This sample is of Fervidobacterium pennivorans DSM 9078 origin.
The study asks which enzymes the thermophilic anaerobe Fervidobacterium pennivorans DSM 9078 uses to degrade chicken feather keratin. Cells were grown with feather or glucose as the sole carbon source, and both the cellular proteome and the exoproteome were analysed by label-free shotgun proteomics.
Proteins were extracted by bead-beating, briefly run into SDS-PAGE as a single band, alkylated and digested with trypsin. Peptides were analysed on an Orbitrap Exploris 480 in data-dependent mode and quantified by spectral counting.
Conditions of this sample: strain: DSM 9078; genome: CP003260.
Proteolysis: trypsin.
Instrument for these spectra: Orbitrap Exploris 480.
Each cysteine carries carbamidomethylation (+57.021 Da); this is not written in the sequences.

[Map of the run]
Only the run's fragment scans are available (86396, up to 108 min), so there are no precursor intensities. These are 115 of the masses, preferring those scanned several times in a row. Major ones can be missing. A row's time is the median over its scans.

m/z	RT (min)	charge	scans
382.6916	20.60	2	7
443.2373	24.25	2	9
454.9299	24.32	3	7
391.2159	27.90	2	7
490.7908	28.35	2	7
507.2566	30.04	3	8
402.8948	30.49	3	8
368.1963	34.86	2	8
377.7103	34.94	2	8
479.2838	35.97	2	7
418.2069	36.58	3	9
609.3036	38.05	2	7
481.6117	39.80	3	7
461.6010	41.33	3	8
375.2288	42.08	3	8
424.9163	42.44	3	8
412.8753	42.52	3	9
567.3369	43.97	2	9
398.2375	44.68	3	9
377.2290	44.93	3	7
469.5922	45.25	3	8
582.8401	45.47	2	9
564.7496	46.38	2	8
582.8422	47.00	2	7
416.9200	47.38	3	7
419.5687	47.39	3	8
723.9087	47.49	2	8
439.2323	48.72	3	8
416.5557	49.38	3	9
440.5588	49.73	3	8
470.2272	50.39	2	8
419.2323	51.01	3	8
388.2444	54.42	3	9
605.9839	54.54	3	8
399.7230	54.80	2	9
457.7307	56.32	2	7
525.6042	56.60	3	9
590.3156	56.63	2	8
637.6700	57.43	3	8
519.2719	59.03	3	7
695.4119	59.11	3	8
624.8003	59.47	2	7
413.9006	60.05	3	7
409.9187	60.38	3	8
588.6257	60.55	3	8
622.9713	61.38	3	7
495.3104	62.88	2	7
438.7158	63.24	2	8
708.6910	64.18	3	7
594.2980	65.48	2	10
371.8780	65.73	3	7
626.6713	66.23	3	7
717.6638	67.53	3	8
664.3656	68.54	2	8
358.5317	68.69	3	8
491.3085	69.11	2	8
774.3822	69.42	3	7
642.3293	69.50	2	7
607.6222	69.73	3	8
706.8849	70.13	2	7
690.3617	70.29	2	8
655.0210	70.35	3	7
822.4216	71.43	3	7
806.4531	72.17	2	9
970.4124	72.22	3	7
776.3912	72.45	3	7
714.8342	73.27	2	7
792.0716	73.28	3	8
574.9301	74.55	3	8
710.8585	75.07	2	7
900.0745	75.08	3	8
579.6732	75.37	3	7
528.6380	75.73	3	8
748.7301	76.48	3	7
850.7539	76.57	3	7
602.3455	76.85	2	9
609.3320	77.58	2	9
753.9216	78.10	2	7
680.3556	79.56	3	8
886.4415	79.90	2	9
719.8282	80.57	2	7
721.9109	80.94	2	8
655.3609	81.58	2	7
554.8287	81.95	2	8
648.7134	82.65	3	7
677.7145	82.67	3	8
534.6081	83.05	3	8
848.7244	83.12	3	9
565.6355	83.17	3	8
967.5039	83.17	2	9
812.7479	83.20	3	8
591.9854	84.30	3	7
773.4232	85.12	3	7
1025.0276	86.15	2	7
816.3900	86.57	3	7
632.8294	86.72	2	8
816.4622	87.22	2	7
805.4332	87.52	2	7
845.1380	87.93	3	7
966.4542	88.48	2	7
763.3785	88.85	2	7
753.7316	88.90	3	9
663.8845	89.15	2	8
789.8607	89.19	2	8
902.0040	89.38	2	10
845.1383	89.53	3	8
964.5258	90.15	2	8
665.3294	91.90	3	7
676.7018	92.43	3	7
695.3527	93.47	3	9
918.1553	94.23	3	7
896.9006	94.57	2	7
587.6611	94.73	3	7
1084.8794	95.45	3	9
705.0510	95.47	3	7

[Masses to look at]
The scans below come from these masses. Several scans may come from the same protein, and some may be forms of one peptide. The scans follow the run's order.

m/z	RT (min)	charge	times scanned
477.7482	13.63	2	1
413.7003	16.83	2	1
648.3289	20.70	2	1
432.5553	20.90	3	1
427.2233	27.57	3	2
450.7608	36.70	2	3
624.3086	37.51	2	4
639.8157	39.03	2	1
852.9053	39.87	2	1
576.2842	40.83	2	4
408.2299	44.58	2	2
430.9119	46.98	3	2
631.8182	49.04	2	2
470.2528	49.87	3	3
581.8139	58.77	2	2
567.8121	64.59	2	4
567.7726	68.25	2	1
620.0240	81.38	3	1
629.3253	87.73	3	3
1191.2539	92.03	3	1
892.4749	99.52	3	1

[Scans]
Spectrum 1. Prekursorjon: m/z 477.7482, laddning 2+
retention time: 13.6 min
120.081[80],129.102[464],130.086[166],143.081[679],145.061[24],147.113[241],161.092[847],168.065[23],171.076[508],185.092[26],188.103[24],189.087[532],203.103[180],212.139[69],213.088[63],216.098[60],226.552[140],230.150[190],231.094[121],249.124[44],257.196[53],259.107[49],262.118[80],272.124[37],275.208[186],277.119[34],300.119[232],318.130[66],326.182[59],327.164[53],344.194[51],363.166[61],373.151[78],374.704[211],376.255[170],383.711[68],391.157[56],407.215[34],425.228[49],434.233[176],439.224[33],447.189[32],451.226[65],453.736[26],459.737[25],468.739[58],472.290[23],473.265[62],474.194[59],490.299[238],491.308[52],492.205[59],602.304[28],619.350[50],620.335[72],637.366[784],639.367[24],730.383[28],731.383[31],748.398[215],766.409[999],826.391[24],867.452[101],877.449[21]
Possible sequences:
- STEFNTKK (99%)
Peaks accounted for:
120.081[80] immonium F,129.102[464] y1-H2O,130.086[166] y1-NH3,143.081[679] ?,145.061[24] ?,147.113[241] y1,161.092[847] a2,168.065[23] ?,171.076[508] b2-H2O,185.092[26] ?,188.103[24] NT-CO internal,189.087[532] b2,203.103[180] ?,212.139[69] TK-H2O internal,213.088[63] ?,216.098[60] NT internal,226.552[140] ?,230.150[190] TK internal,231.094[121] ?,249.124[44] EF-CO internal,257.196[53] y2-H2O,259.107[49] EF-H2O internal,262.118[80] FN internal,272.124[37] ?,275.208[186] y2,277.119[34] EF internal,300.119[232] b3-H2O,318.130[66] b3,326.182[59] NTK-H2O internal,327.164[53] ?,344.194[51] NTK internal,363.166[61] FNT internal,373.151[78] ?,374.704[211] y6-H2O²⁺,376.255[170] y3,383.711[68] y6²⁺,391.157[56] ?,407.215[34] ?,425.228[49] y7-H2O²⁺,434.233[176] y7²⁺,439.224[33] ?,447.189[32] b4-H2O,451.226[65] ?,453.736[26] ?,459.737[25] ?,468.739[58] parent-H2O²⁺,472.290[23] y4-H2O,473.265[62] ?,474.194[59] ?,490.299[238] y4,491.308[52] ?,492.205[59] ?,602.304[28] ?,619.350[50] y5-H2O,620.335[72] y5-NH3,637.366[784] y5,639.367[24] ?,730.383[28] ?,731.383[31] ?,748.398[215] y6-H2O,766.409[999] y6,826.391[24] ?,867.452[101] y7,877.449[21] ?

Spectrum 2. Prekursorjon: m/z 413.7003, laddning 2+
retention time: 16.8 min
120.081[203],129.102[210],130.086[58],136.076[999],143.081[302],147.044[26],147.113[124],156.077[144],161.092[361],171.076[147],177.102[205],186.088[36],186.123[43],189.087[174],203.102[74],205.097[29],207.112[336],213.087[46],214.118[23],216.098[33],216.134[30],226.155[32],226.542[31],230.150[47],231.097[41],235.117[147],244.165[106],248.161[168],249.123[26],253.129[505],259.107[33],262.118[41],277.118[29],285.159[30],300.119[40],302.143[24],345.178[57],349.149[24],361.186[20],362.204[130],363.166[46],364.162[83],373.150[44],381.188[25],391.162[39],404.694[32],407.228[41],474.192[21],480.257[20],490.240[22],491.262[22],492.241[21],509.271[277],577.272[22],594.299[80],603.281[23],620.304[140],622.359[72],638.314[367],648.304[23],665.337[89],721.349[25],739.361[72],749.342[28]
Compared with scan 1, the neutral mass is about 128.10 Da lighter. Recurring here: that scan's b2 and y1. Moved by the same mass: that scan's y3 to 248.16 (y2 here), y4 to 362.20 (y3 here), y5 to 509.27 (y4 here), y6 to 638.31 (y5 here), y7 to 739.36 (y6 here).
Possible sequences:
- STEFNTK (99%)
Peaks accounted for:
120.081[203] immonium F,129.102[210] y1-H2O,130.086[58] y1-NH3,136.076[999] ?,143.081[302] ?,147.044[26] ?,147.113[124] y1,156.077[144] ?,161.092[361] a2,171.076[147] b2-H2O,177.102[205] ?,186.088[36] ?,186.123[43] ?,189.087[174] b2,203.102[74] ?,205.097[29] ?,207.112[336] ?,213.087[46] ?,214.118[23] ?,216.098[33] ?,216.134[30] ?,226.155[32] ?,226.542[31] ?,230.150[47] y2-H2O,231.097[41] ?,235.117[147] ?,244.165[106] ?,248.161[168] y2,249.123[26] ?,253.129[505] ?,259.107[33] ?,262.118[41] ?,277.118[29] ?,285.159[30] ?,300.119[40] b3-H2O,302.143[24] ?,345.178[57] y3-NH3,349.149[24] ?,361.186[20] ?,362.204[130] y3,363.166[46] FNT internal,364.162[83] ?,373.150[44] EFN-H2O internal,381.188[25] ?,391.162[39] EFN internal,404.694[32] parent-H2O²⁺,407.228[41] ?,474.192[21] ?,480.257[20] ?,490.240[22] ?,491.262[22] y4-H2O,492.241[21] y4-NH3,509.271[277] y4,577.272[22] ?,594.299[80] ?,603.281[23] ?,620.304[140] y5-H2O,622.359[72] ?,638.314[367] y5,648.304[23] ?,665.337[89] ?,721.349[25] y6-H2O,739.361[72] y6,749.342[28] ?

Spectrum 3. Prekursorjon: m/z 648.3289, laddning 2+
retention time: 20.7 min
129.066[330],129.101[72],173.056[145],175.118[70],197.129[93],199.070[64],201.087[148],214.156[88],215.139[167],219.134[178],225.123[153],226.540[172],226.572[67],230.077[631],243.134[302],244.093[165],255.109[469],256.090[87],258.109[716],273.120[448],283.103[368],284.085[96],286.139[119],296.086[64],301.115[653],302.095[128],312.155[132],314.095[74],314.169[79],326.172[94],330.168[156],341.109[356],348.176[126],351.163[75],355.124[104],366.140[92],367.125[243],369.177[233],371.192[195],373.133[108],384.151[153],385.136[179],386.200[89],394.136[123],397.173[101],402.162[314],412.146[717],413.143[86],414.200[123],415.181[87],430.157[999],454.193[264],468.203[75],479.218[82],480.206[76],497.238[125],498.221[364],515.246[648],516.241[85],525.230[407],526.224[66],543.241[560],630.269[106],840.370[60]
Possible sequences:
- QITLTDSDM(+15.99)KK (60%)
Peaks accounted for:
129.066[330] ?,129.101[72] y1-H2O,173.056[145] ?,175.118[70] ?,197.129[93] ?,199.070[64] ?,201.087[148] ?,214.156[88] a2,215.139[167] ?,219.134[178] ?,225.123[153] b2-NH3,226.540[172] ?,226.572[67] ?,230.077[631] ?,243.134[302] ?,244.093[165] ?,255.109[469] ?,256.090[87] ?,258.109[716] ?,273.120[448] ?,283.103[368] ?,284.085[96] ?,286.139[119] ?,296.086[64] ?,301.115[653] ?,302.095[128] ?,312.155[132] ?,314.095[74] ?,314.169[79] ?,326.172[94] b3-NH3,330.168[156] ?,341.109[356] ?,348.176[126] ?,351.163[75] ?,355.124[104] ?,366.140[92] ?,367.125[243] ?,369.177[233] ?,371.192[195] ?,373.133[108] ?,384.151[153] ?,385.136[179] ?,386.200[89] ?,394.136[123] ?,397.173[101] ?,402.162[314] ?,412.146[717] ?,413.143[86] ?,414.200[123] ?,415.181[87] ?,430.157[999] ?,454.193[264] ?,468.203[75] ?,479.218[82] ?,480.206[76] ?,497.238[125] ?,498.221[364] ?,515.246[648] ?,516.241[85] ?,525.230[407] ?,526.224[66] ?,543.241[560] ?,630.269[106] ?,840.370[60] y7

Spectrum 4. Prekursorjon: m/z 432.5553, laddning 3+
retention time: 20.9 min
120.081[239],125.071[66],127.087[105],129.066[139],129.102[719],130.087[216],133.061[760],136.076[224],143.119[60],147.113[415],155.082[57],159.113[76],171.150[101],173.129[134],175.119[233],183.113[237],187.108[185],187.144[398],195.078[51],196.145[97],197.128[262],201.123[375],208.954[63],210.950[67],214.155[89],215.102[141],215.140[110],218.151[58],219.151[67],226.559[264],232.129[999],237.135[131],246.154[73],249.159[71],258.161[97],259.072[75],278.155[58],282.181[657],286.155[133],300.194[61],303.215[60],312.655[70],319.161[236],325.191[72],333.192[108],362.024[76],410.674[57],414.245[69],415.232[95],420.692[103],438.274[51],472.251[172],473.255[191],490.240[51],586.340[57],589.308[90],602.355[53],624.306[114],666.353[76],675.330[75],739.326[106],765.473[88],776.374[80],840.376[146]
Possible sequences:
- QITLTDSDM(+15.99)KK (90%)
Peaks accounted for:
120.081[239] ?,125.071[66] ?,127.087[105] ?,129.066[139] ?,129.102[719] y1-H2O,130.087[216] y1-NH3,133.061[760] ?,136.076[224] ?,143.119[60] ?,147.113[415] y1,155.082[57] ?,159.113[76] ?,171.150[101] ?,173.129[134] ?,175.119[233] ?,183.113[237] ?,187.108[185] ?,187.144[398] ?,195.078[51] ?,196.145[97] ?,197.128[262] ?,201.123[375] ?,208.954[63] ?,210.950[67] ?,214.155[89] a2,215.102[141] ?,215.140[110] ?,218.151[58] ?,219.151[67] ?,226.559[264] ?,232.129[999] ?,237.135[131] ?,246.154[73] ?,249.159[71] ?,258.161[97] ?,259.072[75] ?,278.155[58] ?,282.181[657] ?,286.155[133] ?,300.194[61] ?,303.215[60] ?,312.655[70] y5²⁺,319.161[236] ?,325.191[72] b3-H2O,333.192[108] ?,362.024[76] ?,410.674[57] ?,414.245[69] ?,415.232[95] ?,420.692[103] y7²⁺,438.274[51] b4-H2O,472.251[172] ?,473.255[191] ?,490.240[51] ?,586.340[57] ?,589.308[90] ?,602.355[53] ?,624.306[114] y5,666.353[76] ?,675.330[75] y6-CH4SO,739.326[106] y6,765.473[88] ?,776.374[80] y7-CH4SO,840.376[146] y7

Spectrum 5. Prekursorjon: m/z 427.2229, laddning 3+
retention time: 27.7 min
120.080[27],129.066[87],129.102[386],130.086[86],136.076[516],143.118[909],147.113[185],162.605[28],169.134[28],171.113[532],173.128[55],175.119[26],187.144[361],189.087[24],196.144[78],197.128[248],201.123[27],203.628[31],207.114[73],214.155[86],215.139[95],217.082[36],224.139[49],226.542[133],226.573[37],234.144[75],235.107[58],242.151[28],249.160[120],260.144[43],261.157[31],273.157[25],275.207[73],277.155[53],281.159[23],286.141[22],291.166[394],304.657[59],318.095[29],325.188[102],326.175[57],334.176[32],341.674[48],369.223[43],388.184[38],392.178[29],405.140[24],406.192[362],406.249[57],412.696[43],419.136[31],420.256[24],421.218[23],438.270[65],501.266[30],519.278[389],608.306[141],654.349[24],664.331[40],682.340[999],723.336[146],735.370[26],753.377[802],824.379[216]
Against scan 4, this peptide measures about 16.00 Da lighter. Recurring here: scan 4's y1. Shifted by that mass, divided by the ion's charge: that scan's y5 to 608.31, y5²⁺ to 304.66, y6 to 723.34, y7 to 824.38, y7²⁺ to 412.70.
Possible sequences:
- QITLTDSDMKK (99%)
Peaks accounted for:
120.080[27] ?,129.066[87] ?,129.102[386] y1-H2O,130.086[86] y1-NH3,136.076[516] ?,143.118[909] ?,147.113[185] y1,162.605[28] ?,169.134[28] ?,171.113[532] ?,173.128[55] ?,175.119[26] ?,187.144[361] ?,189.087[24] ?,196.144[78] ?,197.128[248] ?,201.123[27] ?,203.628[31] y3²⁺,207.114[73] ?,214.155[86] a2,215.139[95] ?,217.082[36] ?,224.139[49] b2-H2O,226.542[133] ?,226.573[37] ?,234.144[75] ?,235.107[58] ?,242.151[28] b2,249.160[120] ?,260.144[43] ?,261.157[31] ?,273.157[25] ?,275.207[73] y2,277.155[53] ?,281.159[23] ?,286.141[22] ?,291.166[394] ?,304.657[59] y5²⁺,318.095[29] ?,325.188[102] b3-H2O,326.175[57] b3-NH3,334.176[32] ?,341.674[48] ?,369.223[43] ?,388.184[38] ?,392.178[29] ?,405.140[24] ?,406.192[362] ?,406.249[57] y3,412.696[43] y7²⁺,419.136[31] ?,420.256[24] ?,421.218[23] parent-H2O³⁺,438.270[65] b4-H2O,501.266[30] ?,519.278[389] ?,608.306[141] y5,654.349[24] b6-H2O,664.331[40] ?,682.340[999] ?,723.336[146] y6,735.370[26] ?,753.377[802] ?,824.379[216] y7
Probably mixed in: VAYLDGSK [z=2] - b2 171.11, y2 234.14, y3 291.17, b3 334.18, y4 406.19, y5 519.28, y6 682.34, y7 753.38

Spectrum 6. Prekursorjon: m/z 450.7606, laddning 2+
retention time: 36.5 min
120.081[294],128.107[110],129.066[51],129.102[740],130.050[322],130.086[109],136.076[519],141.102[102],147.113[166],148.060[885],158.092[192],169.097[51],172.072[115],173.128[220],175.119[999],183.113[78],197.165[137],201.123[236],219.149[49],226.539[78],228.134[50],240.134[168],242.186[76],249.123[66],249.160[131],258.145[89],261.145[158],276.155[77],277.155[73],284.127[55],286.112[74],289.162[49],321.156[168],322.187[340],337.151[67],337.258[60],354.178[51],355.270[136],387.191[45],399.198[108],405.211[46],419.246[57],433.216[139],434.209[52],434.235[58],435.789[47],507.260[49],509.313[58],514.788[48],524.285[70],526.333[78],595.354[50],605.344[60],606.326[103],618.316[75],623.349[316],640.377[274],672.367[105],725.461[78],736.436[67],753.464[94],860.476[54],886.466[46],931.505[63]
Possible sequences:
- KLLNGNLE (98%)
Peaks accounted for:
120.081[294] ?,128.107[110] ?,129.066[51] ?,129.102[740] ?,130.050[322] y1-H2O,130.086[109] ?,136.076[519] ?,141.102[102] ?,147.113[166] ?,148.060[885] y1,158.092[192] ?,169.097[51] ?,172.072[115] ?,173.128[220] ?,175.119[999] ?,183.113[78] ?,197.165[137] ?,201.123[236] ?,219.149[49] ?,226.539[78] ?,228.134[50] ?,240.134[168] ?,242.186[76] b2,249.123[66] ?,249.160[131] ?,258.145[89] ?,261.145[158] y2,276.155[77] ?,277.155[73] ?,284.127[55] ?,286.112[74] NGN internal,289.162[49] ?,321.156[168] ?,322.187[340] ?,337.151[67] ?,337.258[60] b3-H2O,354.178[51] ?,355.270[136] b3,387.191[45] ?,399.198[108] LNGN internal,405.211[46] ?,419.246[57] ?,433.216[139] ?,434.209[52] ?,434.235[58] ?,435.789[47] ?,507.260[49] ?,509.313[58] b5-NH3,514.788[48] ?,524.285[70] ?,526.333[78] b5,595.354[50] ?,605.344[60] ?,606.326[103] ?,618.316[75] ?,623.349[316] b6-NH3,640.377[274] b6,672.367[105] ?,725.461[78] a7,736.436[67] b7-NH3,753.464[94] b7,860.476[54] ?,886.466[46] ?,931.505[63] ?

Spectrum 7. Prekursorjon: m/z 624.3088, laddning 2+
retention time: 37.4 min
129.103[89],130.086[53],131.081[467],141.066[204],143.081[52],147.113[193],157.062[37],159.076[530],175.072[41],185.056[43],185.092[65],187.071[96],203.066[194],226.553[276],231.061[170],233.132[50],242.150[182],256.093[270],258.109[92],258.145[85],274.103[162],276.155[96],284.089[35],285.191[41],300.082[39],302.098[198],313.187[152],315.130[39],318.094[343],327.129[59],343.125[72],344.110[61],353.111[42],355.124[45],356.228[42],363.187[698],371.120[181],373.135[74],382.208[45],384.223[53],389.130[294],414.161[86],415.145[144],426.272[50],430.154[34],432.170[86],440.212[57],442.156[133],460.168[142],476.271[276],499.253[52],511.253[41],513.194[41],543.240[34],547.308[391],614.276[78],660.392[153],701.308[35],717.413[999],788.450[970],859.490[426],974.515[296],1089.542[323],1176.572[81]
Possible sequences:
- ASDDAAGLAISEK (99%)
Peaks accounted for:
129.103[89] y1-H2O,130.086[53] y1-NH3,131.081[467] a2,141.066[204] b2-H2O,143.081[52] AA internal,147.113[193] y1,157.062[37] ?,159.076[530] b2,175.072[41] SD-CO internal,185.056[43] SD-H2O internal,185.092[65] ?,187.071[96] DA internal,203.066[194] SD internal,226.553[276] ?,231.061[170] DD internal,233.132[50] ?,242.150[182] AGL internal,256.093[270] b3-H2O,258.109[92] DAA internal,258.145[85] y2-H2O,274.103[162] b3,276.155[96] y2,284.089[35] ?,285.191[41] ?,300.082[39] SDD-H2O internal,302.098[198] DDA internal,313.187[152] AAGL internal,315.130[39] DAAG internal,318.094[343] SDD internal,327.129[59] ?,343.125[72] ?,344.110[61] ?,353.111[42] ?,355.124[45] ?,356.228[42] ?,363.187[698] y3,371.120[181] b4-H2O,373.135[74] DDAA internal,382.208[45] ?,384.223[53] ?,389.130[294] b4,414.161[86] ?,415.145[144] ?,426.272[50] ?,430.154[34] ?,432.170[86] a5,440.212[57] ?,442.156[133] b5-H2O,460.168[142] b5,476.271[276] y4,499.253[52] ?,511.253[41] ?,513.194[41] b6-H2O,543.240[34] ?,547.308[391] y5,614.276[78] ?,660.392[153] y6,701.308[35] b8,717.413[999] y7,788.450[970] y8,859.490[426] y9,974.515[296] y10,1089.542[323] y11,1176.572[81] y12

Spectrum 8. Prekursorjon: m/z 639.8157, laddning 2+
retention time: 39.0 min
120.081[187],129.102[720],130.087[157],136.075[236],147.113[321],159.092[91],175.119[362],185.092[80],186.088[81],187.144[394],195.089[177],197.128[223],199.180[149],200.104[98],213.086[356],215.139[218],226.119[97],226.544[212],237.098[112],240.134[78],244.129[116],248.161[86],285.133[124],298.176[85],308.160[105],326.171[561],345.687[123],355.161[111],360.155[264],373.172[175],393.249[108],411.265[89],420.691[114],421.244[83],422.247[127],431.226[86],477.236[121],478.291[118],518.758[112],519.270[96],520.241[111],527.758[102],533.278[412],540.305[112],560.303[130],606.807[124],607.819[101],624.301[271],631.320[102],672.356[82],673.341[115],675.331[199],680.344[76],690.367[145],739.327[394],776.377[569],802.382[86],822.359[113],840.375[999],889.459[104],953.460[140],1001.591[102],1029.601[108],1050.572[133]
Compared with scan 4, this peptide measures about 17.03 Da lighter. Recurring here: that scan's y1, y5, y6, y7 and y7²⁺.
Possible sequences:
- (-17.03)-QITLTDSDM(+15.99)KK (99%)
Peaks accounted for:
120.081[187] ?,129.102[720] y1-H2O,130.087[157] y1-NH3,136.075[236] ?,147.113[321] y1,159.092[91] ?,175.119[362] ?,185.092[80] ?,186.088[81] ?,187.144[394] ?,195.089[177] ?,197.128[223] a2,199.180[149] ?,200.104[98] ?,213.086[356] ?,215.139[218] ?,226.119[97] ?,226.544[212] ?,237.098[112] ?,240.134[78] ?,244.129[116] ?,248.161[86] ?,285.133[124] ?,298.176[85] a3,308.160[105] b3-H2O,326.171[561] b3,345.687[123] ?,355.161[111] ?,360.155[264] ?,373.172[175] ?,393.249[108] ?,411.265[89] ?,420.691[114] y7²⁺,421.244[83] b4-H2O,422.247[127] y3,431.226[86] ?,477.236[121] y8²⁺,478.291[118] ?,518.758[112] y9-H2O²⁺,519.270[96] ?,520.241[111] y4-NH3,527.758[102] y9²⁺,533.278[412] ?,540.305[112] b5,560.303[130] y5-CH4SO,606.807[124] ?,607.819[101] parent-CH4SO²⁺,624.301[271] y5,631.320[102] ?,672.356[82] ?,673.341[115] ?,675.331[199] y6-CH4SO,680.344[76] ?,690.367[145] ?,739.327[394] y6,776.377[569] y7-CH4SO,802.382[86] ?,822.359[113] y7-H2O,840.375[999] y7,889.459[104] y8-CH4SO,953.460[140] y8,1001.591[102] ?,1029.601[108] ?,1050.572[133] ?

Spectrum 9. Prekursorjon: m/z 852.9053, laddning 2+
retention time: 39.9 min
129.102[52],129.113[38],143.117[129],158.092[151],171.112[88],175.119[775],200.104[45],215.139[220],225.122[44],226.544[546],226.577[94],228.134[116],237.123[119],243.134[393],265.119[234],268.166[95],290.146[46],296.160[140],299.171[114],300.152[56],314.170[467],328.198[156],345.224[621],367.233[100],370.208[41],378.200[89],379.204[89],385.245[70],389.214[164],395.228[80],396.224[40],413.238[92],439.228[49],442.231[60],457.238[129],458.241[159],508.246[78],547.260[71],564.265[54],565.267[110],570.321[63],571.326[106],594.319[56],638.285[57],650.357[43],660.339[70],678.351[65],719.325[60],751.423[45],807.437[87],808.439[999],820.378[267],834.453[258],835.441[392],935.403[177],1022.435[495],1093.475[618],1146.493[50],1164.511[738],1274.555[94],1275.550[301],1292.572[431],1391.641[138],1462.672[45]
Possible sequences:
- ELAVQAASDTNTDVDR (99%)
Peaks accounted for:
129.102[52] ?,129.113[38] immonium R,143.117[129] AV-CO internal,158.092[151] y1-NH3,171.112[88] AV internal,175.119[775] y1,200.104[45] QA internal,215.139[220] a2,225.122[44] b2-H2O,226.544[546] ?,226.577[94] ?,228.134[116] VQ internal,237.123[119] ?,243.134[393] b2,265.119[234] ?,268.166[95] ?,290.146[46] y2,296.160[140] b3-H2O,299.171[114] AVQ internal,300.152[56] ?,314.170[467] b3,328.198[156] ?,345.224[621] ?,367.233[100] ?,370.208[41] AVQA internal,378.200[89] ?,379.204[89] ?,385.245[70] a4,389.214[164] y3,395.228[80] b4-H2O,396.224[40] ?,413.238[92] b4,439.228[49] ?,442.231[60] ?,457.238[129] ?,458.241[159] ?,508.246[78] ?,547.260[71] ?,564.265[54] ?,565.267[110] ?,570.321[63] ?,571.326[106] ?,594.319[56] b6-H2O,638.285[57] ?,650.357[43] ?,660.339[70] ?,678.351[65] ?,719.325[60] y6,751.423[45] ?,807.437[87] ?,808.439[999] ?,820.378[267] y7,834.453[258] ?,835.441[392] ?,935.403[177] y8,1022.435[495] y9,1093.475[618] y10,1146.493[50] y11-H2O,1164.511[738] y11,1274.555[94] y12-H2O,1275.550[301] y12-NH3,1292.572[431] y12,1391.641[138] y13,1462.672[45] y14

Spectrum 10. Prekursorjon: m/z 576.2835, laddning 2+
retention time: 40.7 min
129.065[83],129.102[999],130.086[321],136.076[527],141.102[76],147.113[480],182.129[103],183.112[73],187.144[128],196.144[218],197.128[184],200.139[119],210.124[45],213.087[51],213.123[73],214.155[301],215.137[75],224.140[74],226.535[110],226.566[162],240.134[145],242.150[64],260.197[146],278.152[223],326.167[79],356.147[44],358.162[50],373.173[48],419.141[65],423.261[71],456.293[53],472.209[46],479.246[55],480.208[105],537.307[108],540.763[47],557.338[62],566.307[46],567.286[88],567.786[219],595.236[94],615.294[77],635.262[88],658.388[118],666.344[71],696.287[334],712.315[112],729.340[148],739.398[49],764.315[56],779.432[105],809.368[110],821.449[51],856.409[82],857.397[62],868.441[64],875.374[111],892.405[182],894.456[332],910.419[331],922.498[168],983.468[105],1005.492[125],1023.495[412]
Compared with scan 5, this peptide measures about 128.09 Da lighter. Shared peaks include that scan's b2 and y1. Moved by the same mass: that scan's y3 to 278.15 (y2 here), y5 to 480.21 (y4 here), y6 to 595.24 (y5 here), y7 to 696.29 (y6 here).
Possible sequences:
- QITLTDSDMK (99%)
Peaks accounted for:
129.065[83] ?,129.102[999] y1-H2O,130.086[321] y1-NH3,136.076[527] ?,141.102[76] ?,147.113[480] y1,182.129[103] ?,183.112[73] ?,187.144[128] ?,196.144[218] ?,197.128[184] ?,200.139[119] ?,210.124[45] ?,213.087[51] ?,213.123[73] ?,214.155[301] a2,215.137[75] ?,224.140[74] b2-H2O,226.535[110] ?,226.566[162] ?,240.134[145] ?,242.150[64] b2,260.197[146] ?,278.152[223] y2,326.167[79] b3-NH3,356.147[44] ?,358.162[50] ?,373.173[48] ?,419.141[65] TDSD internal,423.261[71] ?,456.293[53] ?,472.209[46] ?,479.246[55] ?,480.208[105] y4,537.307[108] ?,540.763[47] ?,557.338[62] b5,566.307[46] ?,567.286[88] parent-H2O²⁺,567.786[219] ?,595.236[94] y5,615.294[77] ?,635.262[88] ?,658.388[118] ?,666.344[71] ?,696.287[334] y6,712.315[112] ?,729.340[148] ?,739.398[49] ?,764.315[56] ?,779.432[105] ?,809.368[110] y7,821.449[51] ?,856.409[82] b8-H2O,857.397[62] b8-NH3,868.441[64] ?,875.374[111] ?,892.405[182] y8-H2O,894.456[332] ?,910.419[331] y8,922.498[168] ?,983.468[105] ?,1005.492[125] y9-H2O,1023.495[412] y9
Probably mixed in: KEDLENYLK [z=2] - y2 260.20, b3 373.17, y3 423.26, b5 615.29, y5 666.34, b6 729.34, y6 779.43, y7 894.46

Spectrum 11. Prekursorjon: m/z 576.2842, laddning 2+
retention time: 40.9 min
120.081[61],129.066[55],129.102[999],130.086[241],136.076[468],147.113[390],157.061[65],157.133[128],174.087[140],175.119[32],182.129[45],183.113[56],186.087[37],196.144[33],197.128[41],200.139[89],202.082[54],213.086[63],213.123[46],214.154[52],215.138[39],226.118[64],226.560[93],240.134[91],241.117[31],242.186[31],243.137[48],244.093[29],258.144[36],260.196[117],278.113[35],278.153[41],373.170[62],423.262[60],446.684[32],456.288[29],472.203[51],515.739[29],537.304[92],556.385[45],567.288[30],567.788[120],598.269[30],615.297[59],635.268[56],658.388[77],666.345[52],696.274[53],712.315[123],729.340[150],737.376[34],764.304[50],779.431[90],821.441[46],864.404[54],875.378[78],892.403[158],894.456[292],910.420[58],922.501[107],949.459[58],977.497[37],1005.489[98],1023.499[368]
The same precursor as scan 10 and at about the same time. Recurring here: that scan's y1, y2, y6, y8 and y9.
Possible sequences:
- QITLTDSDMK (99%)
Peaks accounted for:
120.081[61] ?,129.066[55] ?,129.102[999] y1-H2O,130.086[241] y1-NH3,136.076[468] ?,147.113[390] y1,157.061[65] ?,157.133[128] ?,174.087[140] ?,175.119[32] ?,182.129[45] ?,183.113[56] ?,186.087[37] ?,196.144[33] ?,197.128[41] ?,200.139[89] ?,202.082[54] ?,213.086[63] ?,213.123[46] ?,214.154[52] a2,215.138[39] ?,226.118[64] ?,226.560[93] ?,240.134[91] ?,241.117[31] ?,242.186[31] ?,243.137[48] ?,244.093[29] ?,258.144[36] ?,260.196[117] ?,278.113[35] ?,278.153[41] y2,373.170[62] ?,423.262[60] ?,446.684[32] ?,456.288[29] b4,472.203[51] ?,515.739[29] ?,537.304[92] ?,556.385[45] ?,567.288[30] parent-H2O²⁺,567.788[120] ?,598.269[30] ?,615.297[59] ?,635.268[56] ?,658.388[77] ?,666.345[52] ?,696.274[53] y6,712.315[123] ?,729.340[150] ?,737.376[34] ?,764.304[50] ?,779.431[90] ?,821.441[46] ?,864.404[54] ?,875.378[78] ?,892.403[158] y8-H2O,894.456[292] ?,910.420[58] y8,922.501[107] ?,949.459[58] ?,977.497[37] ?,1005.489[98] y9-H2O,1023.499[368] y9
Probably mixed in: KEDLENYLK [z=2] - b2 258.14, y2 260.20, b3 373.17, y3 423.26, y4 537.30, b5 615.30, y5 666.35, b6 729.34, y6 779.43, y7 894.46

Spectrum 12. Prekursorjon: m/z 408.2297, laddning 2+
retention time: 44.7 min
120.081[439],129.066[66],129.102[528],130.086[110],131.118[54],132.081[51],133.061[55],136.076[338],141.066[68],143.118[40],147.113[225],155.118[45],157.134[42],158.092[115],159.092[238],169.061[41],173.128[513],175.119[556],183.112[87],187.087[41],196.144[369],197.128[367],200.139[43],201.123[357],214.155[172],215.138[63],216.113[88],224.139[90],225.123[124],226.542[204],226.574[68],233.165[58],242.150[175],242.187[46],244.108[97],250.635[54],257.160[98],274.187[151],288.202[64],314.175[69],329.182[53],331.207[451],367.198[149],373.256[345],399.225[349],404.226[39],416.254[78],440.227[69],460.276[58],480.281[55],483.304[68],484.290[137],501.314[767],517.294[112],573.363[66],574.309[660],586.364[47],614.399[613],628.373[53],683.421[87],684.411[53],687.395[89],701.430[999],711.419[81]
Possible sequences: unknown

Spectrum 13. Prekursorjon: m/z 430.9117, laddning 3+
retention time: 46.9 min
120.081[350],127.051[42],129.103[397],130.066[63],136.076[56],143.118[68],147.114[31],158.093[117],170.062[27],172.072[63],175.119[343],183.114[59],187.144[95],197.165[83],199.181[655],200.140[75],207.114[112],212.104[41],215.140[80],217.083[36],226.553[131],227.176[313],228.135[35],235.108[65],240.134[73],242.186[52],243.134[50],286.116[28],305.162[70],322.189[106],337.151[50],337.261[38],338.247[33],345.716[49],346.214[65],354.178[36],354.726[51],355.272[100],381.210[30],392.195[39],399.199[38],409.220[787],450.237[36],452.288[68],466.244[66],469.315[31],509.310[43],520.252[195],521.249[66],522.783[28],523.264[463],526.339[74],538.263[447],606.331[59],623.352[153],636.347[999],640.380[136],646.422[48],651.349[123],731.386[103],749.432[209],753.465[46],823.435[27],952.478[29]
Relative to scan 6, the neutral mass is about 390.21 Da heavier. The peaks in common include that scan's b2, b3, b5, b6 and b7. Moved by the same mass: scan 6's y1 to 538.26 (y4 here), y2 to 651.35 (y5 here).
Possible sequences:
- KLLNGNLESFR (99%)
Peaks accounted for:
120.081[350] immonium F,127.051[42] ?,129.103[397] ?,130.066[63] ?,136.076[56] ?,143.118[68] ?,147.114[31] ?,158.093[117] y1-NH3,170.062[27] ?,172.072[63] ?,175.119[343] y1,183.114[59] ?,187.144[95] ?,197.165[83] ?,199.181[655] ?,200.140[75] ?,207.114[112] ?,212.104[41] ?,215.140[80] ?,217.083[36] ?,226.553[131] ?,227.176[313] ?,228.135[35] ?,235.108[65] ?,240.134[73] ?,242.186[52] b2,243.134[50] ?,286.116[28] NGN internal,305.162[70] y2-NH3,322.189[106] y2,337.151[50] ?,337.261[38] b3-H2O,338.247[33] b3-NH3,345.716[49] ?,346.214[65] ?,354.178[36] ?,354.726[51] ?,355.272[100] b3,381.210[30] ?,392.195[39] y3-NH3,399.199[38] LNGN internal,409.220[787] y3,450.237[36] ?,452.288[68] b4-NH3,466.244[66] ?,469.315[31] b4,509.310[43] b5-NH3,520.252[195] y4-H2O,521.249[66] ?,522.783[28] ?,523.264[463] ?,526.339[74] b5,538.263[447] y4,606.331[59] ?,623.352[153] b6-NH3,636.347[999] ?,640.380[136] b6,646.422[48] ?,651.349[123] y5,731.386[103] ?,749.432[209] ?,753.465[46] b7,823.435[27] ?,952.478[29] ?

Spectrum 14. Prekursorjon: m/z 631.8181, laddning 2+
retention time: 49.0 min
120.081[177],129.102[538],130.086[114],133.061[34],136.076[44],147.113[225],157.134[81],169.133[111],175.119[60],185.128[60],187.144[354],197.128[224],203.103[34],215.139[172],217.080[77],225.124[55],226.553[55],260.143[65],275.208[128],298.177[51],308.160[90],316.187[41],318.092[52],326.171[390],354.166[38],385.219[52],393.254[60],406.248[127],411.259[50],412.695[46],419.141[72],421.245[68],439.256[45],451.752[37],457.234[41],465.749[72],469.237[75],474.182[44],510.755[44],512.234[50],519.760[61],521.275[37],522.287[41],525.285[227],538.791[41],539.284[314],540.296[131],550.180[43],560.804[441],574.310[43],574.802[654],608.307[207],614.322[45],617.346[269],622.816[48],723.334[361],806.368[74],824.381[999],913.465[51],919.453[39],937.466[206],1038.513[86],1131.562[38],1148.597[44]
Compared with scan 8, the neutral mass is about 16.00 Da lighter. Recurring here: scan 8's b3 and y1. Moved by the same mass, divided by the ion's charge: scan 8's y3 to 406.25, y5 to 608.31, y6 to 723.33, y7 to 824.38, y7²⁺ to 412.70.
Possible sequences:
- (-17.03)-QITLTDSDMKK (99%)
Peaks accounted for:
120.081[177] ?,129.102[538] y1-H2O,130.086[114] y1-NH3,133.061[34] ?,136.076[44] ?,147.113[225] y1,157.134[81] ?,169.133[111] ?,175.119[60] ?,185.128[60] ?,187.144[354] IT-CO internal,197.128[224] a2,203.103[34] ?,215.139[172] IT internal,217.080[77] TD internal,225.124[55] b2,226.553[55] ?,260.143[65] MK internal,275.208[128] y2,298.177[51] a3,308.160[90] b3-H2O,316.187[41] TLT internal,318.092[52] DSD internal,326.171[390] b3,354.166[38] ?,385.219[52] ?,393.254[60] ?,406.248[127] y3,411.259[50] a4,412.695[46] y7²⁺,419.141[72] TDSD internal,421.245[68] b4-H2O,439.256[45] b4,451.752[37] ?,457.234[41] ?,465.749[72] ?,469.237[75] y8²⁺,474.182[44] ?,510.755[44] y9-H2O²⁺,512.234[50] ?,519.760[61] y9²⁺,521.275[37] y4,522.287[41] b5-H2O,525.285[227] ?,538.791[41] ?,539.284[314] ?,540.296[131] ?,550.180[43] ?,560.804[441] ?,574.310[43] ?,574.802[654] ?,608.307[207] y5,614.322[45] ?,617.346[269] ?,622.816[48] parent-H2O²⁺,723.334[361] y6,806.368[74] y7-H2O,824.381[999] y7,913.465[51] ?,919.453[39] y8-H2O,937.466[206] y8,1038.513[86] y9,1131.562[38] ?,1148.597[44] ?

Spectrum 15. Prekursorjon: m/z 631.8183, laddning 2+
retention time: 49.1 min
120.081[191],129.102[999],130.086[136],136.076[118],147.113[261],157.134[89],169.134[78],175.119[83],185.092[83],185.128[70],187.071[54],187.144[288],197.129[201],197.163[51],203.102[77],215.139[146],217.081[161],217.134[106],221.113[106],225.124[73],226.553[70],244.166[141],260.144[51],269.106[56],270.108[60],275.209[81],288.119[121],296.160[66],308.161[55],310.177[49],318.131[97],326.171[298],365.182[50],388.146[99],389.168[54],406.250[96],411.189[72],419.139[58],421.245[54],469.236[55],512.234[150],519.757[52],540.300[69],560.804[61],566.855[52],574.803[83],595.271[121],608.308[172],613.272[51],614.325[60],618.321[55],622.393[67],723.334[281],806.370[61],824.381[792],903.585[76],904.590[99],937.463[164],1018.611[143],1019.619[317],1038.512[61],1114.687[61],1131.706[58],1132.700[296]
Same precursor as scan 14 and at about the same time. Shared peaks include that scan's y3, y5, y6, y7, y8, y8²⁺, y9 and y9²⁺.
Possible sequences:
- (-17.03)-QITLTDSDMKK (99%)
Peaks accounted for:
120.081[191] ?,129.102[999] y1-H2O,130.086[136] y1-NH3,136.076[118] ?,147.113[261] y1,157.134[89] ?,169.134[78] ?,175.119[83] ?,185.092[83] ?,185.128[70] ?,187.071[54] ?,187.144[288] ?,197.129[201] a2,197.163[51] ?,203.102[77] ?,215.139[146] ?,217.081[161] ?,217.134[106] ?,221.113[106] ?,225.124[73] b2,226.553[70] ?,244.166[141] ?,260.144[51] ?,269.106[56] ?,270.108[60] ?,275.209[81] y2,288.119[121] ?,296.160[66] ?,308.161[55] b3-H2O,310.177[49] ?,318.131[97] ?,326.171[298] b3,365.182[50] ?,388.146[99] ?,389.168[54] ?,406.250[96] y3,411.189[72] ?,419.139[58] TDSD internal,421.245[54] b4-H2O,469.236[55] y8²⁺,512.234[150] ?,519.757[52] y9²⁺,540.300[69] b5,560.804[61] ?,566.855[52] ?,574.803[83] ?,595.271[121] ?,608.308[172] y5,613.272[51] ?,614.325[60] ?,618.321[55] ?,622.393[67] ?,723.334[281] y6,806.370[61] y7-H2O,824.381[792] y7,903.585[76] ?,904.590[99] ?,937.463[164] y8,1018.611[143] ?,1019.619[317] ?,1038.512[61] y9,1114.687[61] ?,1131.706[58] ?,1132.700[296] ?

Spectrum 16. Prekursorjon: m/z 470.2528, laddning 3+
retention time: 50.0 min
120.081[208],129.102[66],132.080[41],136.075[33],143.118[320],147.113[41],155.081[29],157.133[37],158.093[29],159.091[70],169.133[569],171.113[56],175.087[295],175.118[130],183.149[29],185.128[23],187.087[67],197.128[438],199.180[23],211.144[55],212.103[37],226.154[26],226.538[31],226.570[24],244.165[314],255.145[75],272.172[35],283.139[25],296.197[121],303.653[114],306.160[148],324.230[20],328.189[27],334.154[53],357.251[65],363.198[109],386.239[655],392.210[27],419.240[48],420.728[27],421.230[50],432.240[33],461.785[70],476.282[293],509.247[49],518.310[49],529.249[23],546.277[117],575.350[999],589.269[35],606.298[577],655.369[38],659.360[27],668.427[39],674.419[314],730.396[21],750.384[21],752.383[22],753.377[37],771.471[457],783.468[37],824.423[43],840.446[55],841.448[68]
Possible sequences:
- INHNLSALNAWR (90%)
Peaks accounted for:
120.081[208] ?,129.102[66] ?,132.080[41] ?,136.075[33] ?,143.118[320] ?,147.113[41] ?,155.081[29] ?,157.133[37] ?,158.093[29] y1-NH3,159.091[70] immonium W,169.133[569] ?,171.113[56] ?,175.087[295] ?,175.118[130] y1,183.149[29] ?,185.128[23] ?,187.087[67] ?,197.128[438] ?,199.180[23] ?,211.144[55] ?,212.103[37] ?,226.154[26] ?,226.538[31] ?,226.570[24] ?,244.165[314] ?,255.145[75] ?,272.172[35] ?,283.139[25] ?,296.197[121] ?,303.653[114] ?,306.160[148] ?,324.230[20] ?,328.189[27] ?,334.154[53] ?,357.251[65] ?,363.198[109] ?,386.239[655] ?,392.210[27] ?,419.240[48] ?,420.728[27] ?,421.230[50] ?,432.240[33] ?,461.785[70] ?,476.282[293] ?,509.247[49] ?,518.310[49] ?,529.249[23] y4-NH3,546.277[117] y4,575.350[999] ?,589.269[35] ?,606.298[577] ?,655.369[38] ?,659.360[27] y5,668.427[39] ?,674.419[314] ?,730.396[21] y6,750.384[21] b7,752.383[22] ?,753.377[37] ?,771.471[457] ?,783.468[37] ?,824.423[43] ?,840.446[55] ?,841.448[68] ?

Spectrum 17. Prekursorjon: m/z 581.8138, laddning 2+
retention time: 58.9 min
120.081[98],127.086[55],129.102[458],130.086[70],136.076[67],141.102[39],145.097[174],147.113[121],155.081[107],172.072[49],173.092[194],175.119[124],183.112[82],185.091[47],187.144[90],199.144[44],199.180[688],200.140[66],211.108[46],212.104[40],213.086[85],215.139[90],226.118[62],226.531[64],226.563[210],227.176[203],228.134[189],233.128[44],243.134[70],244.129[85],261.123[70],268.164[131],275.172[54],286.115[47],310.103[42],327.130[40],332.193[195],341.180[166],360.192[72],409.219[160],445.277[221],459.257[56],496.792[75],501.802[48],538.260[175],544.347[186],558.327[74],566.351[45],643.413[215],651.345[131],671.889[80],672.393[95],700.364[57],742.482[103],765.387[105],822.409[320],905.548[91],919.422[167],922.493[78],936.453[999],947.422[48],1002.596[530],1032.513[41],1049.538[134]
Compared with scan 13, the neutral mass is about 128.10 Da lighter. The peaks in common include scan 13's y1, y3, y4 and y5. Moved by the same mass: that scan's b3 to 227.18 (b2 here).
Possible sequences:
- LLNGNLESFR (99%)
Peaks accounted for:
120.081[98] immonium F,127.086[55] ?,129.102[458] ?,130.086[70] ?,136.076[67] ?,141.102[39] ?,145.097[174] ?,147.113[121] ?,155.081[107] ?,172.072[49] ?,173.092[194] ?,175.119[124] y1,183.112[82] ?,185.091[47] ?,187.144[90] ?,199.144[44] ?,199.180[688] a2,200.140[66] ?,211.108[46] ?,212.104[40] ?,213.086[85] ?,215.139[90] ?,226.118[62] ?,226.531[64] ?,226.563[210] ?,227.176[203] b2,228.134[189] ?,233.128[44] ?,243.134[70] ?,244.129[85] ?,261.123[70] ?,268.164[131] ?,275.172[54] ?,286.115[47] NGN internal,310.103[42] ?,327.130[40] ?,332.193[195] ?,341.180[166] ?,360.192[72] ?,409.219[160] y3,445.277[221] ?,459.257[56] ?,496.792[75] ?,501.802[48] ?,538.260[175] y4,544.347[186] ?,558.327[74] ?,566.351[45] ?,643.413[215] ?,651.345[131] y5,671.889[80] ?,672.393[95] ?,700.364[57] ?,742.482[103] ?,765.387[105] y6,822.409[320] y7,905.548[91] ?,919.422[167] y8-NH3,922.493[78] ?,936.453[999] y8,947.422[48] ?,1002.596[530] ?,1032.513[41] y9-NH3,1049.538[134] y9
Probably mixed in: ATLNPDKPYVVVLGGAK [z=3] - y1 147.11, b2 173.09, y3 275.17, y4 332.19, y5 445.28, y6 544.35, y7 643.41, y8 742.48, y9 905.55, y10 1002.60

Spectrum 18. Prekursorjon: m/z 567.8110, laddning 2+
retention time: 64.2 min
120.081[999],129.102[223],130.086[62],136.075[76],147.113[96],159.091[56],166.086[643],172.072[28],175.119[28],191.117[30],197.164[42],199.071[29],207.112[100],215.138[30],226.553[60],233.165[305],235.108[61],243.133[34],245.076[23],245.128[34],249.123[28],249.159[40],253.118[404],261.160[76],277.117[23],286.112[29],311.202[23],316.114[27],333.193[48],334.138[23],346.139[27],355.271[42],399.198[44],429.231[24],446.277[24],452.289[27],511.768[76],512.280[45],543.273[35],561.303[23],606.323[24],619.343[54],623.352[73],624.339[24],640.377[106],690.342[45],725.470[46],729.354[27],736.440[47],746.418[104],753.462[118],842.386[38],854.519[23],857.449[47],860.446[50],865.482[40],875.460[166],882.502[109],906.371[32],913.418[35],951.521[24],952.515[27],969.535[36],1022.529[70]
Relative to scan 13, the neutral mass is about 156.11 Da lighter. Recurring here: scan 13's b3, b6 and b7. Shifted by that mass: scan 13's y2 to 166.09 (y1 here), y3 to 253.12 (y2 here).
Possible sequences:
- KLLNGNLESF (99%)
Peaks accounted for:
120.081[999] immonium F,129.102[223] ?,130.086[62] ?,136.075[76] ?,147.113[96] ?,159.091[56] ?,166.086[643] y1,172.072[28] NG internal,175.119[28] ?,191.117[30] ?,197.164[42] ?,199.071[29] ?,207.112[100] ?,215.138[30] LE-CO internal,226.553[60] ?,233.165[305] ?,235.108[61] y2-H2O,243.133[34] LE internal,245.076[23] ?,245.128[34] ?,249.123[28] ?,249.159[40] ?,253.118[404] y2,261.160[76] ?,277.117[23] ?,286.112[29] NGN internal,311.202[23] ?,316.114[27] ?,333.193[48] ?,334.138[23] ?,346.139[27] ?,355.271[42] b3,399.198[44] LNGN internal,429.231[24] ?,446.277[24] ?,452.289[27] b4-NH3,511.768[76] ?,512.280[45] ?,543.273[35] ?,561.303[23] ?,606.323[24] ?,619.343[54] ?,623.352[73] b6-NH3,624.339[24] ?,640.377[106] b6,690.342[45] ?,725.470[46] a7,729.354[27] ?,736.440[47] b7-NH3,746.418[104] ?,753.462[118] b7,842.386[38] ?,854.519[23] ?,857.449[47] ?,860.446[50] ?,865.482[40] b8-NH3,875.460[166] ?,882.502[109] b8,906.371[32] ?,913.418[35] ?,951.521[24] b9-H2O,952.515[27] b9-NH3,969.535[36] b9,1022.529[70] ?

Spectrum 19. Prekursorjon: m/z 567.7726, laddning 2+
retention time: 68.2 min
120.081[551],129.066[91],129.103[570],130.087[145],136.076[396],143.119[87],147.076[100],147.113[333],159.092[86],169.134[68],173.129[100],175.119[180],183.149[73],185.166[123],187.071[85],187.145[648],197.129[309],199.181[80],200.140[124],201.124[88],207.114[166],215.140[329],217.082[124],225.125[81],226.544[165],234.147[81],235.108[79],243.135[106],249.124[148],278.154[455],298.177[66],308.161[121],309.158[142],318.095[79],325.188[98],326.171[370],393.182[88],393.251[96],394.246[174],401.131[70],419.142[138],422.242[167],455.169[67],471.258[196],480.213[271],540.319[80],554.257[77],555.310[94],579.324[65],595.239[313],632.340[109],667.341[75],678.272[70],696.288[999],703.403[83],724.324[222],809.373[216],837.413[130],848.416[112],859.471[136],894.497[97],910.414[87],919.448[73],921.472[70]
Relative to scan 10, this peptide measures about 17.02 Da lighter. The peaks in common include that scan's y1, y2, y4, y5, y6, y7 and y8. Shifted by that mass: scan 10's b2 to 225.13.
Possible sequences:
- (-17.03)-QITLTDSDMK (99%)
Peaks accounted for:
120.081[551] ?,129.066[91] ?,129.103[570] y1-H2O,130.087[145] y1-NH3,136.076[396] ?,143.119[87] ?,147.076[100] ?,147.113[333] y1,159.092[86] ?,169.134[68] ?,173.129[100] ?,175.119[180] ?,183.149[73] ?,185.166[123] ?,187.071[85] ?,187.145[648] ?,197.129[309] a2,199.181[80] ?,200.140[124] ?,201.124[88] ?,207.114[166] b2-H2O,215.140[329] ?,217.082[124] ?,225.125[81] b2,226.544[165] ?,234.147[81] ?,235.108[79] ?,243.135[106] ?,249.124[148] ?,278.154[455] y2,298.177[66] a3,308.161[121] b3-H2O,309.158[142] ?,318.095[79] DSD internal,325.188[98] ?,326.171[370] b3,393.182[88] y3,393.251[96] ?,394.246[174] ?,401.131[70] ?,419.142[138] TDSD internal,422.242[167] ?,455.169[67] ?,471.258[196] ?,480.213[271] y4,540.319[80] ?,554.257[77] ?,555.310[94] ?,579.324[65] ?,595.239[313] y5,632.340[109] ?,667.341[75] ?,678.272[70] y6-H2O,696.288[999] y6,703.403[83] ?,724.324[222] ?,809.373[216] y7,837.413[130] ?,848.416[112] ?,859.471[136] ?,894.497[97] ?,910.414[87] y8,919.448[73] ?,921.472[70] ?

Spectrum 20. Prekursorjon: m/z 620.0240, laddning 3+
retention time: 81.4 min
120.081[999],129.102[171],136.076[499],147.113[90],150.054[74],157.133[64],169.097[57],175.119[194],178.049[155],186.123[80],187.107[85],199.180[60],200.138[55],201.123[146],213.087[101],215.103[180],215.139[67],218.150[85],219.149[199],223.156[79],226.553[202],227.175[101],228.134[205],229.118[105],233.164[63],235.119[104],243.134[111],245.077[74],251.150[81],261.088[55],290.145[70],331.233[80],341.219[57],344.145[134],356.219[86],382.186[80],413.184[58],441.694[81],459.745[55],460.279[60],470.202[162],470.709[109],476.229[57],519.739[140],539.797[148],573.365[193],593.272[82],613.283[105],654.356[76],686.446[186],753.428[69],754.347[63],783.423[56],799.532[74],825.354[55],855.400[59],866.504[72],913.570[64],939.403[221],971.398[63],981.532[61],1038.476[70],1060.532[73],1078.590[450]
Possible sequences: no confident match
Several fragments fit a peptide of similar m/z: VDEILNVPDLVEIQHK [z=3] - y1 147.11, b2 215.10, b3 344.15, y5 654.36, y6 753.43, b7 783.42, y7 866.50, y8 981.53, y9 1078.59

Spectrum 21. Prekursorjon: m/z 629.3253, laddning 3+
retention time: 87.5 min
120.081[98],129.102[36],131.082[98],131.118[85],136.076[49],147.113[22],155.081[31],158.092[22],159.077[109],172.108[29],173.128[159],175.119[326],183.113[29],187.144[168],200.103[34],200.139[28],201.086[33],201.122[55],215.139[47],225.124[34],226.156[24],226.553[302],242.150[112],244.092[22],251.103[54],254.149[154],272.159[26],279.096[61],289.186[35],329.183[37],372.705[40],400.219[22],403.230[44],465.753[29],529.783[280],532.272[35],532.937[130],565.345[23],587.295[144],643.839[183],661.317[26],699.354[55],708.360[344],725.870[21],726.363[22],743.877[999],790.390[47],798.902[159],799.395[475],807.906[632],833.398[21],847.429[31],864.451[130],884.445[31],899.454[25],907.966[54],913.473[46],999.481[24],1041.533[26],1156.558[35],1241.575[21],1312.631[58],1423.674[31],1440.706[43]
Possible sequences:
- ASIQAELDQLREEIDR (99%)
Peaks accounted for:
120.081[98] ?,129.102[36] ?,131.082[98] a2,131.118[85] ?,136.076[49] ?,147.113[22] ?,155.081[31] ?,158.092[22] y1-NH3,159.077[109] b2,172.108[29] QA-CO internal,173.128[159] SI-CO internal,175.119[326] y1,183.113[29] SI-H2O internal,187.144[168] ?,200.103[34] QA internal,200.139[28] ?,201.086[33] AE internal,201.122[55] SI internal,215.139[47] ?,225.124[34] ?,226.156[24] ?,226.553[302] ?,242.150[112] IQ internal,244.092[22] DQ internal,251.103[54] ?,254.149[154] b3-H2O,272.159[26] b3,279.096[61] ?,289.186[35] ?,329.183[37] SIQ internal,372.705[40] ?,400.219[22] b4,403.230[44] y3,465.753[29] y7²⁺,529.783[280] y8²⁺,532.272[35] y4,532.937[130] ?,565.345[23] ?,587.295[144] y9²⁺,643.839[183] y10²⁺,661.317[26] y5,699.354[55] y11-H2O²⁺,708.360[344] y11²⁺,725.870[21] ?,726.363[22] ?,743.877[999] y12²⁺,790.390[47] ?,798.902[159] ?,799.395[475] ?,807.906[632] y13²⁺,833.398[21] ?,847.429[31] b15-H2O²⁺,864.451[130] y14²⁺,884.445[31] ?,899.454[25] y15-NH3²⁺,907.966[54] y15²⁺,913.473[46] y7-NH3,999.481[24] ?,1041.533[26] y8-NH3,1156.558[35] y9-NH3,1241.575[21] ?,1312.631[58] ?,1423.674[31] ?,1440.706[43] ?

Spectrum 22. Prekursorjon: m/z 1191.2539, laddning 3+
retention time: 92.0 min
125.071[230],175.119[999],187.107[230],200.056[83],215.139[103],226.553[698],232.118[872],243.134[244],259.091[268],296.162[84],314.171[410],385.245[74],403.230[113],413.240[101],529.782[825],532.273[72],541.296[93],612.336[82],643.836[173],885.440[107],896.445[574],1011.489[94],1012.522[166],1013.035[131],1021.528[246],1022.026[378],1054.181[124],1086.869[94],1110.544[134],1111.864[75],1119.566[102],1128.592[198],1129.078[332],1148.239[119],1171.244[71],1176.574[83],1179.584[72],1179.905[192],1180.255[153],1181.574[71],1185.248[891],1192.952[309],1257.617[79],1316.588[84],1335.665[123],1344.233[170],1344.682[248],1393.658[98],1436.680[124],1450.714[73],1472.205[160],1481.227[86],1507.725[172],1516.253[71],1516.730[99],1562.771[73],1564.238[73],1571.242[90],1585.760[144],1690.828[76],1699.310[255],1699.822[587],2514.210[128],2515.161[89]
Relative to scan 21, this peptide measures about 1685.79 Da heavier. Recurring here: that scan's y1, y3, y4, y8²⁺ and y10²⁺.
Possible sequences:
- ELAVQAASDTNTDVDRASIQAELDQLREEIDR (90%)
Peaks accounted for:
125.071[230] ?,175.119[999] y1,187.107[230] ?,200.056[83] ?,215.139[103] a2,226.553[698] ?,232.118[872] ?,243.134[244] b2,259.091[268] EE internal,296.162[84] b3-H2O,314.171[410] b3,385.245[74] a4,403.230[113] y3,413.240[101] b4,529.782[825] y8²⁺,532.273[72] y4,541.296[93] b5,612.336[82] b6,643.836[173] y10²⁺,885.440[107] b9,896.445[574] ?,1011.489[94] ?,1012.522[166] y17-H2O²⁺,1013.035[131] y17-NH3²⁺,1021.528[246] y17²⁺,1022.026[378] y17²⁺ isotope,1054.181[124] ?,1086.869[94] y29³⁺,1110.544[134] y30³⁺,1111.864[75] ?,1119.566[102] y19-H2O²⁺,1128.592[198] y19²⁺,1129.078[332] ?,1148.239[119] y31³⁺,1171.244[71] ?,1176.574[83] ?,1179.584[72] ?,1179.905[192] ?,1180.255[153] ?,1181.574[71] ?,1185.248[891] parent-H2O³⁺,1192.952[309] ?,1257.617[79] b24²⁺,1316.588[84] b13,1335.665[123] y23-NH3²⁺,1344.233[170] ?,1344.682[248] ?,1393.658[98] ?,1436.680[124] y25-NH3²⁺,1450.714[73] ?,1472.205[160] y26-NH3²⁺,1481.227[86] ?,1507.725[172] y27-NH3²⁺,1516.253[71] y27²⁺,1516.730[99] ?,1562.771[73] ?,1564.238[73] ?,1571.242[90] y28-H2O²⁺,1585.760[144] ?,1690.828[76] b31-NH3²⁺,1699.310[255] b31²⁺,1699.822[587] b31²⁺ isotope,2514.210[128] b24,2515.161[89] ?

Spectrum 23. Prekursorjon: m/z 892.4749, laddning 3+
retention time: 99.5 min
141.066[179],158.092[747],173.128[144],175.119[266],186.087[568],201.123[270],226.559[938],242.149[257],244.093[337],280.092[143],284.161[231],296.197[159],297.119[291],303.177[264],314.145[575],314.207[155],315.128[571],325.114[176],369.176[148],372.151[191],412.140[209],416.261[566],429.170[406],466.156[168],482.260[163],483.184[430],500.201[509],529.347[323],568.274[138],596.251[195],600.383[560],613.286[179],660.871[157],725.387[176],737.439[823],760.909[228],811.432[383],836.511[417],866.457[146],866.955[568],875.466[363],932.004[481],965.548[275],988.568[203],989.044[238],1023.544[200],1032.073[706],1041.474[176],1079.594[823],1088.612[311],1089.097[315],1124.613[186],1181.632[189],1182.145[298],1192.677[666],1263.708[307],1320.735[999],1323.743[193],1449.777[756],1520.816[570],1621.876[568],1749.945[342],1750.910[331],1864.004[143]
Possible sequences:
- NAQDAISLIQTAEGALNEVHAILQR (99%)
Peaks accounted for:
141.066[179] ?,158.092[747] a2,173.128[144] IS-CO internal,175.119[266] y1,186.087[568] b2,201.123[270] IS internal,226.559[938] ?,242.149[257] IQ internal,244.093[337] QD internal,280.092[143] ?,284.161[231] ?,296.197[159] ISL-H2O internal,297.119[291] b3-NH3,303.177[264] y2,314.145[575] b3,314.207[155] ISL internal,315.128[571] AQD internal,325.114[176] ?,369.176[148] ?,372.151[191] ?,412.140[209] b4-NH3,416.261[566] y3,429.170[406] b4,466.156[168] ?,482.260[163] ?,483.184[430] b5-NH3,500.201[509] b5,529.347[323] y4,568.274[138] ?,596.251[195] ?,600.383[560] y5,613.286[179] b6,660.871[157] y12²⁺,725.387[176] y13²⁺,737.439[823] y6,760.909[228] y14²⁺,811.432[383] y15²⁺,836.511[417] y7,866.457[146] y16-H2O²⁺,866.955[568] y16-NH3²⁺,875.466[363] y16²⁺,932.004[481] y17²⁺,965.548[275] y8,988.568[203] ?,989.044[238] ?,1023.544[200] y19-NH3²⁺,1032.073[706] y19²⁺,1041.474[176] ?,1079.594[823] y9,1088.612[311] y20²⁺,1089.097[315] ?,1124.613[186] ?,1181.632[189] y22²⁺,1182.145[298] ?,1192.677[666] y10,1263.708[307] y11,1320.735[999] y12,1323.743[193] ?,1449.777[756] y13,1520.816[570] y14,1621.876[568] y15,1749.945[342] y16,1750.910[331] ?,1864.004[143] ?

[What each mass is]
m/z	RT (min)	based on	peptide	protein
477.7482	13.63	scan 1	STEFNTKK	Flagellin (H9UEF9)
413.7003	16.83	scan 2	STEFNTK	Flagellin (H9UEF9)
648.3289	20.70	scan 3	QITLTDSDM(+15.99)KK (uncertain)	Flagellin (H9UEF9), if the peptide is right
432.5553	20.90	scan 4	QITLTDSDM(+15.99)KK	Flagellin (H9UEF9)
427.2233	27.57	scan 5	QITLTDSDMKK	Flagellin (H9UEF9)
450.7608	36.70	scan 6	KLLNGNLE	Flagellin (H9UEF9)
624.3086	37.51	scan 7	ASDDAAGLAISEK	Flagellin (H9UEF9)
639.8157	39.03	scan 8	(-17.03)-QITLTDSDM(+15.99)KK	Flagellin (H9UEF9)
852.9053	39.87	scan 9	ELAVQAASDTNTDVDR	Flagellin (H9UEF9)
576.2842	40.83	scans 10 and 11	QITLTDSDMK	Flagellin (H9UEF9)
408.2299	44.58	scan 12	unknown	-
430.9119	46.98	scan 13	KLLNGNLESFR	Flagellin (H9UEF9)
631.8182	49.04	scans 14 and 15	(-17.03)-QITLTDSDMKK	Flagellin (H9UEF9)
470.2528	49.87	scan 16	INHNLSALNAWR	Flagellin (H9UEF9)
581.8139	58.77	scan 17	LLNGNLESFR	Flagellin (H9UEF9)
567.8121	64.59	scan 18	KLLNGNLESF	Flagellin (H9UEF9)
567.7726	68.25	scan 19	(-17.03)-QITLTDSDMK	Flagellin (H9UEF9)
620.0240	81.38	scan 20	unknown	-
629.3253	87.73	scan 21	ASIQAELDQLREEIDR	Flagellin (H9UEF9)
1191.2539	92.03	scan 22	ELAVQAASDTNTDVDRASIQAELDQLREEIDR	Flagellin (H9UEF9)
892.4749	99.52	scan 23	NAQDAISLIQTAEGALNEVHAILQR	Flagellin (H9UEF9)

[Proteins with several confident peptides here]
- Scans 1, 2, 4, 5, 6, 7, 8, 9, 10, 11, 13, 14, 15, 16, 17, 18, 19, 21, 22 and 23: 14 peptides of Flagellin (Ferpe_1852, H9UEF9). These scans cover residues 3-25, 39-51, 65-89, 92-123 and 127-144 of its 390 residues. Scan 3 may belong here too.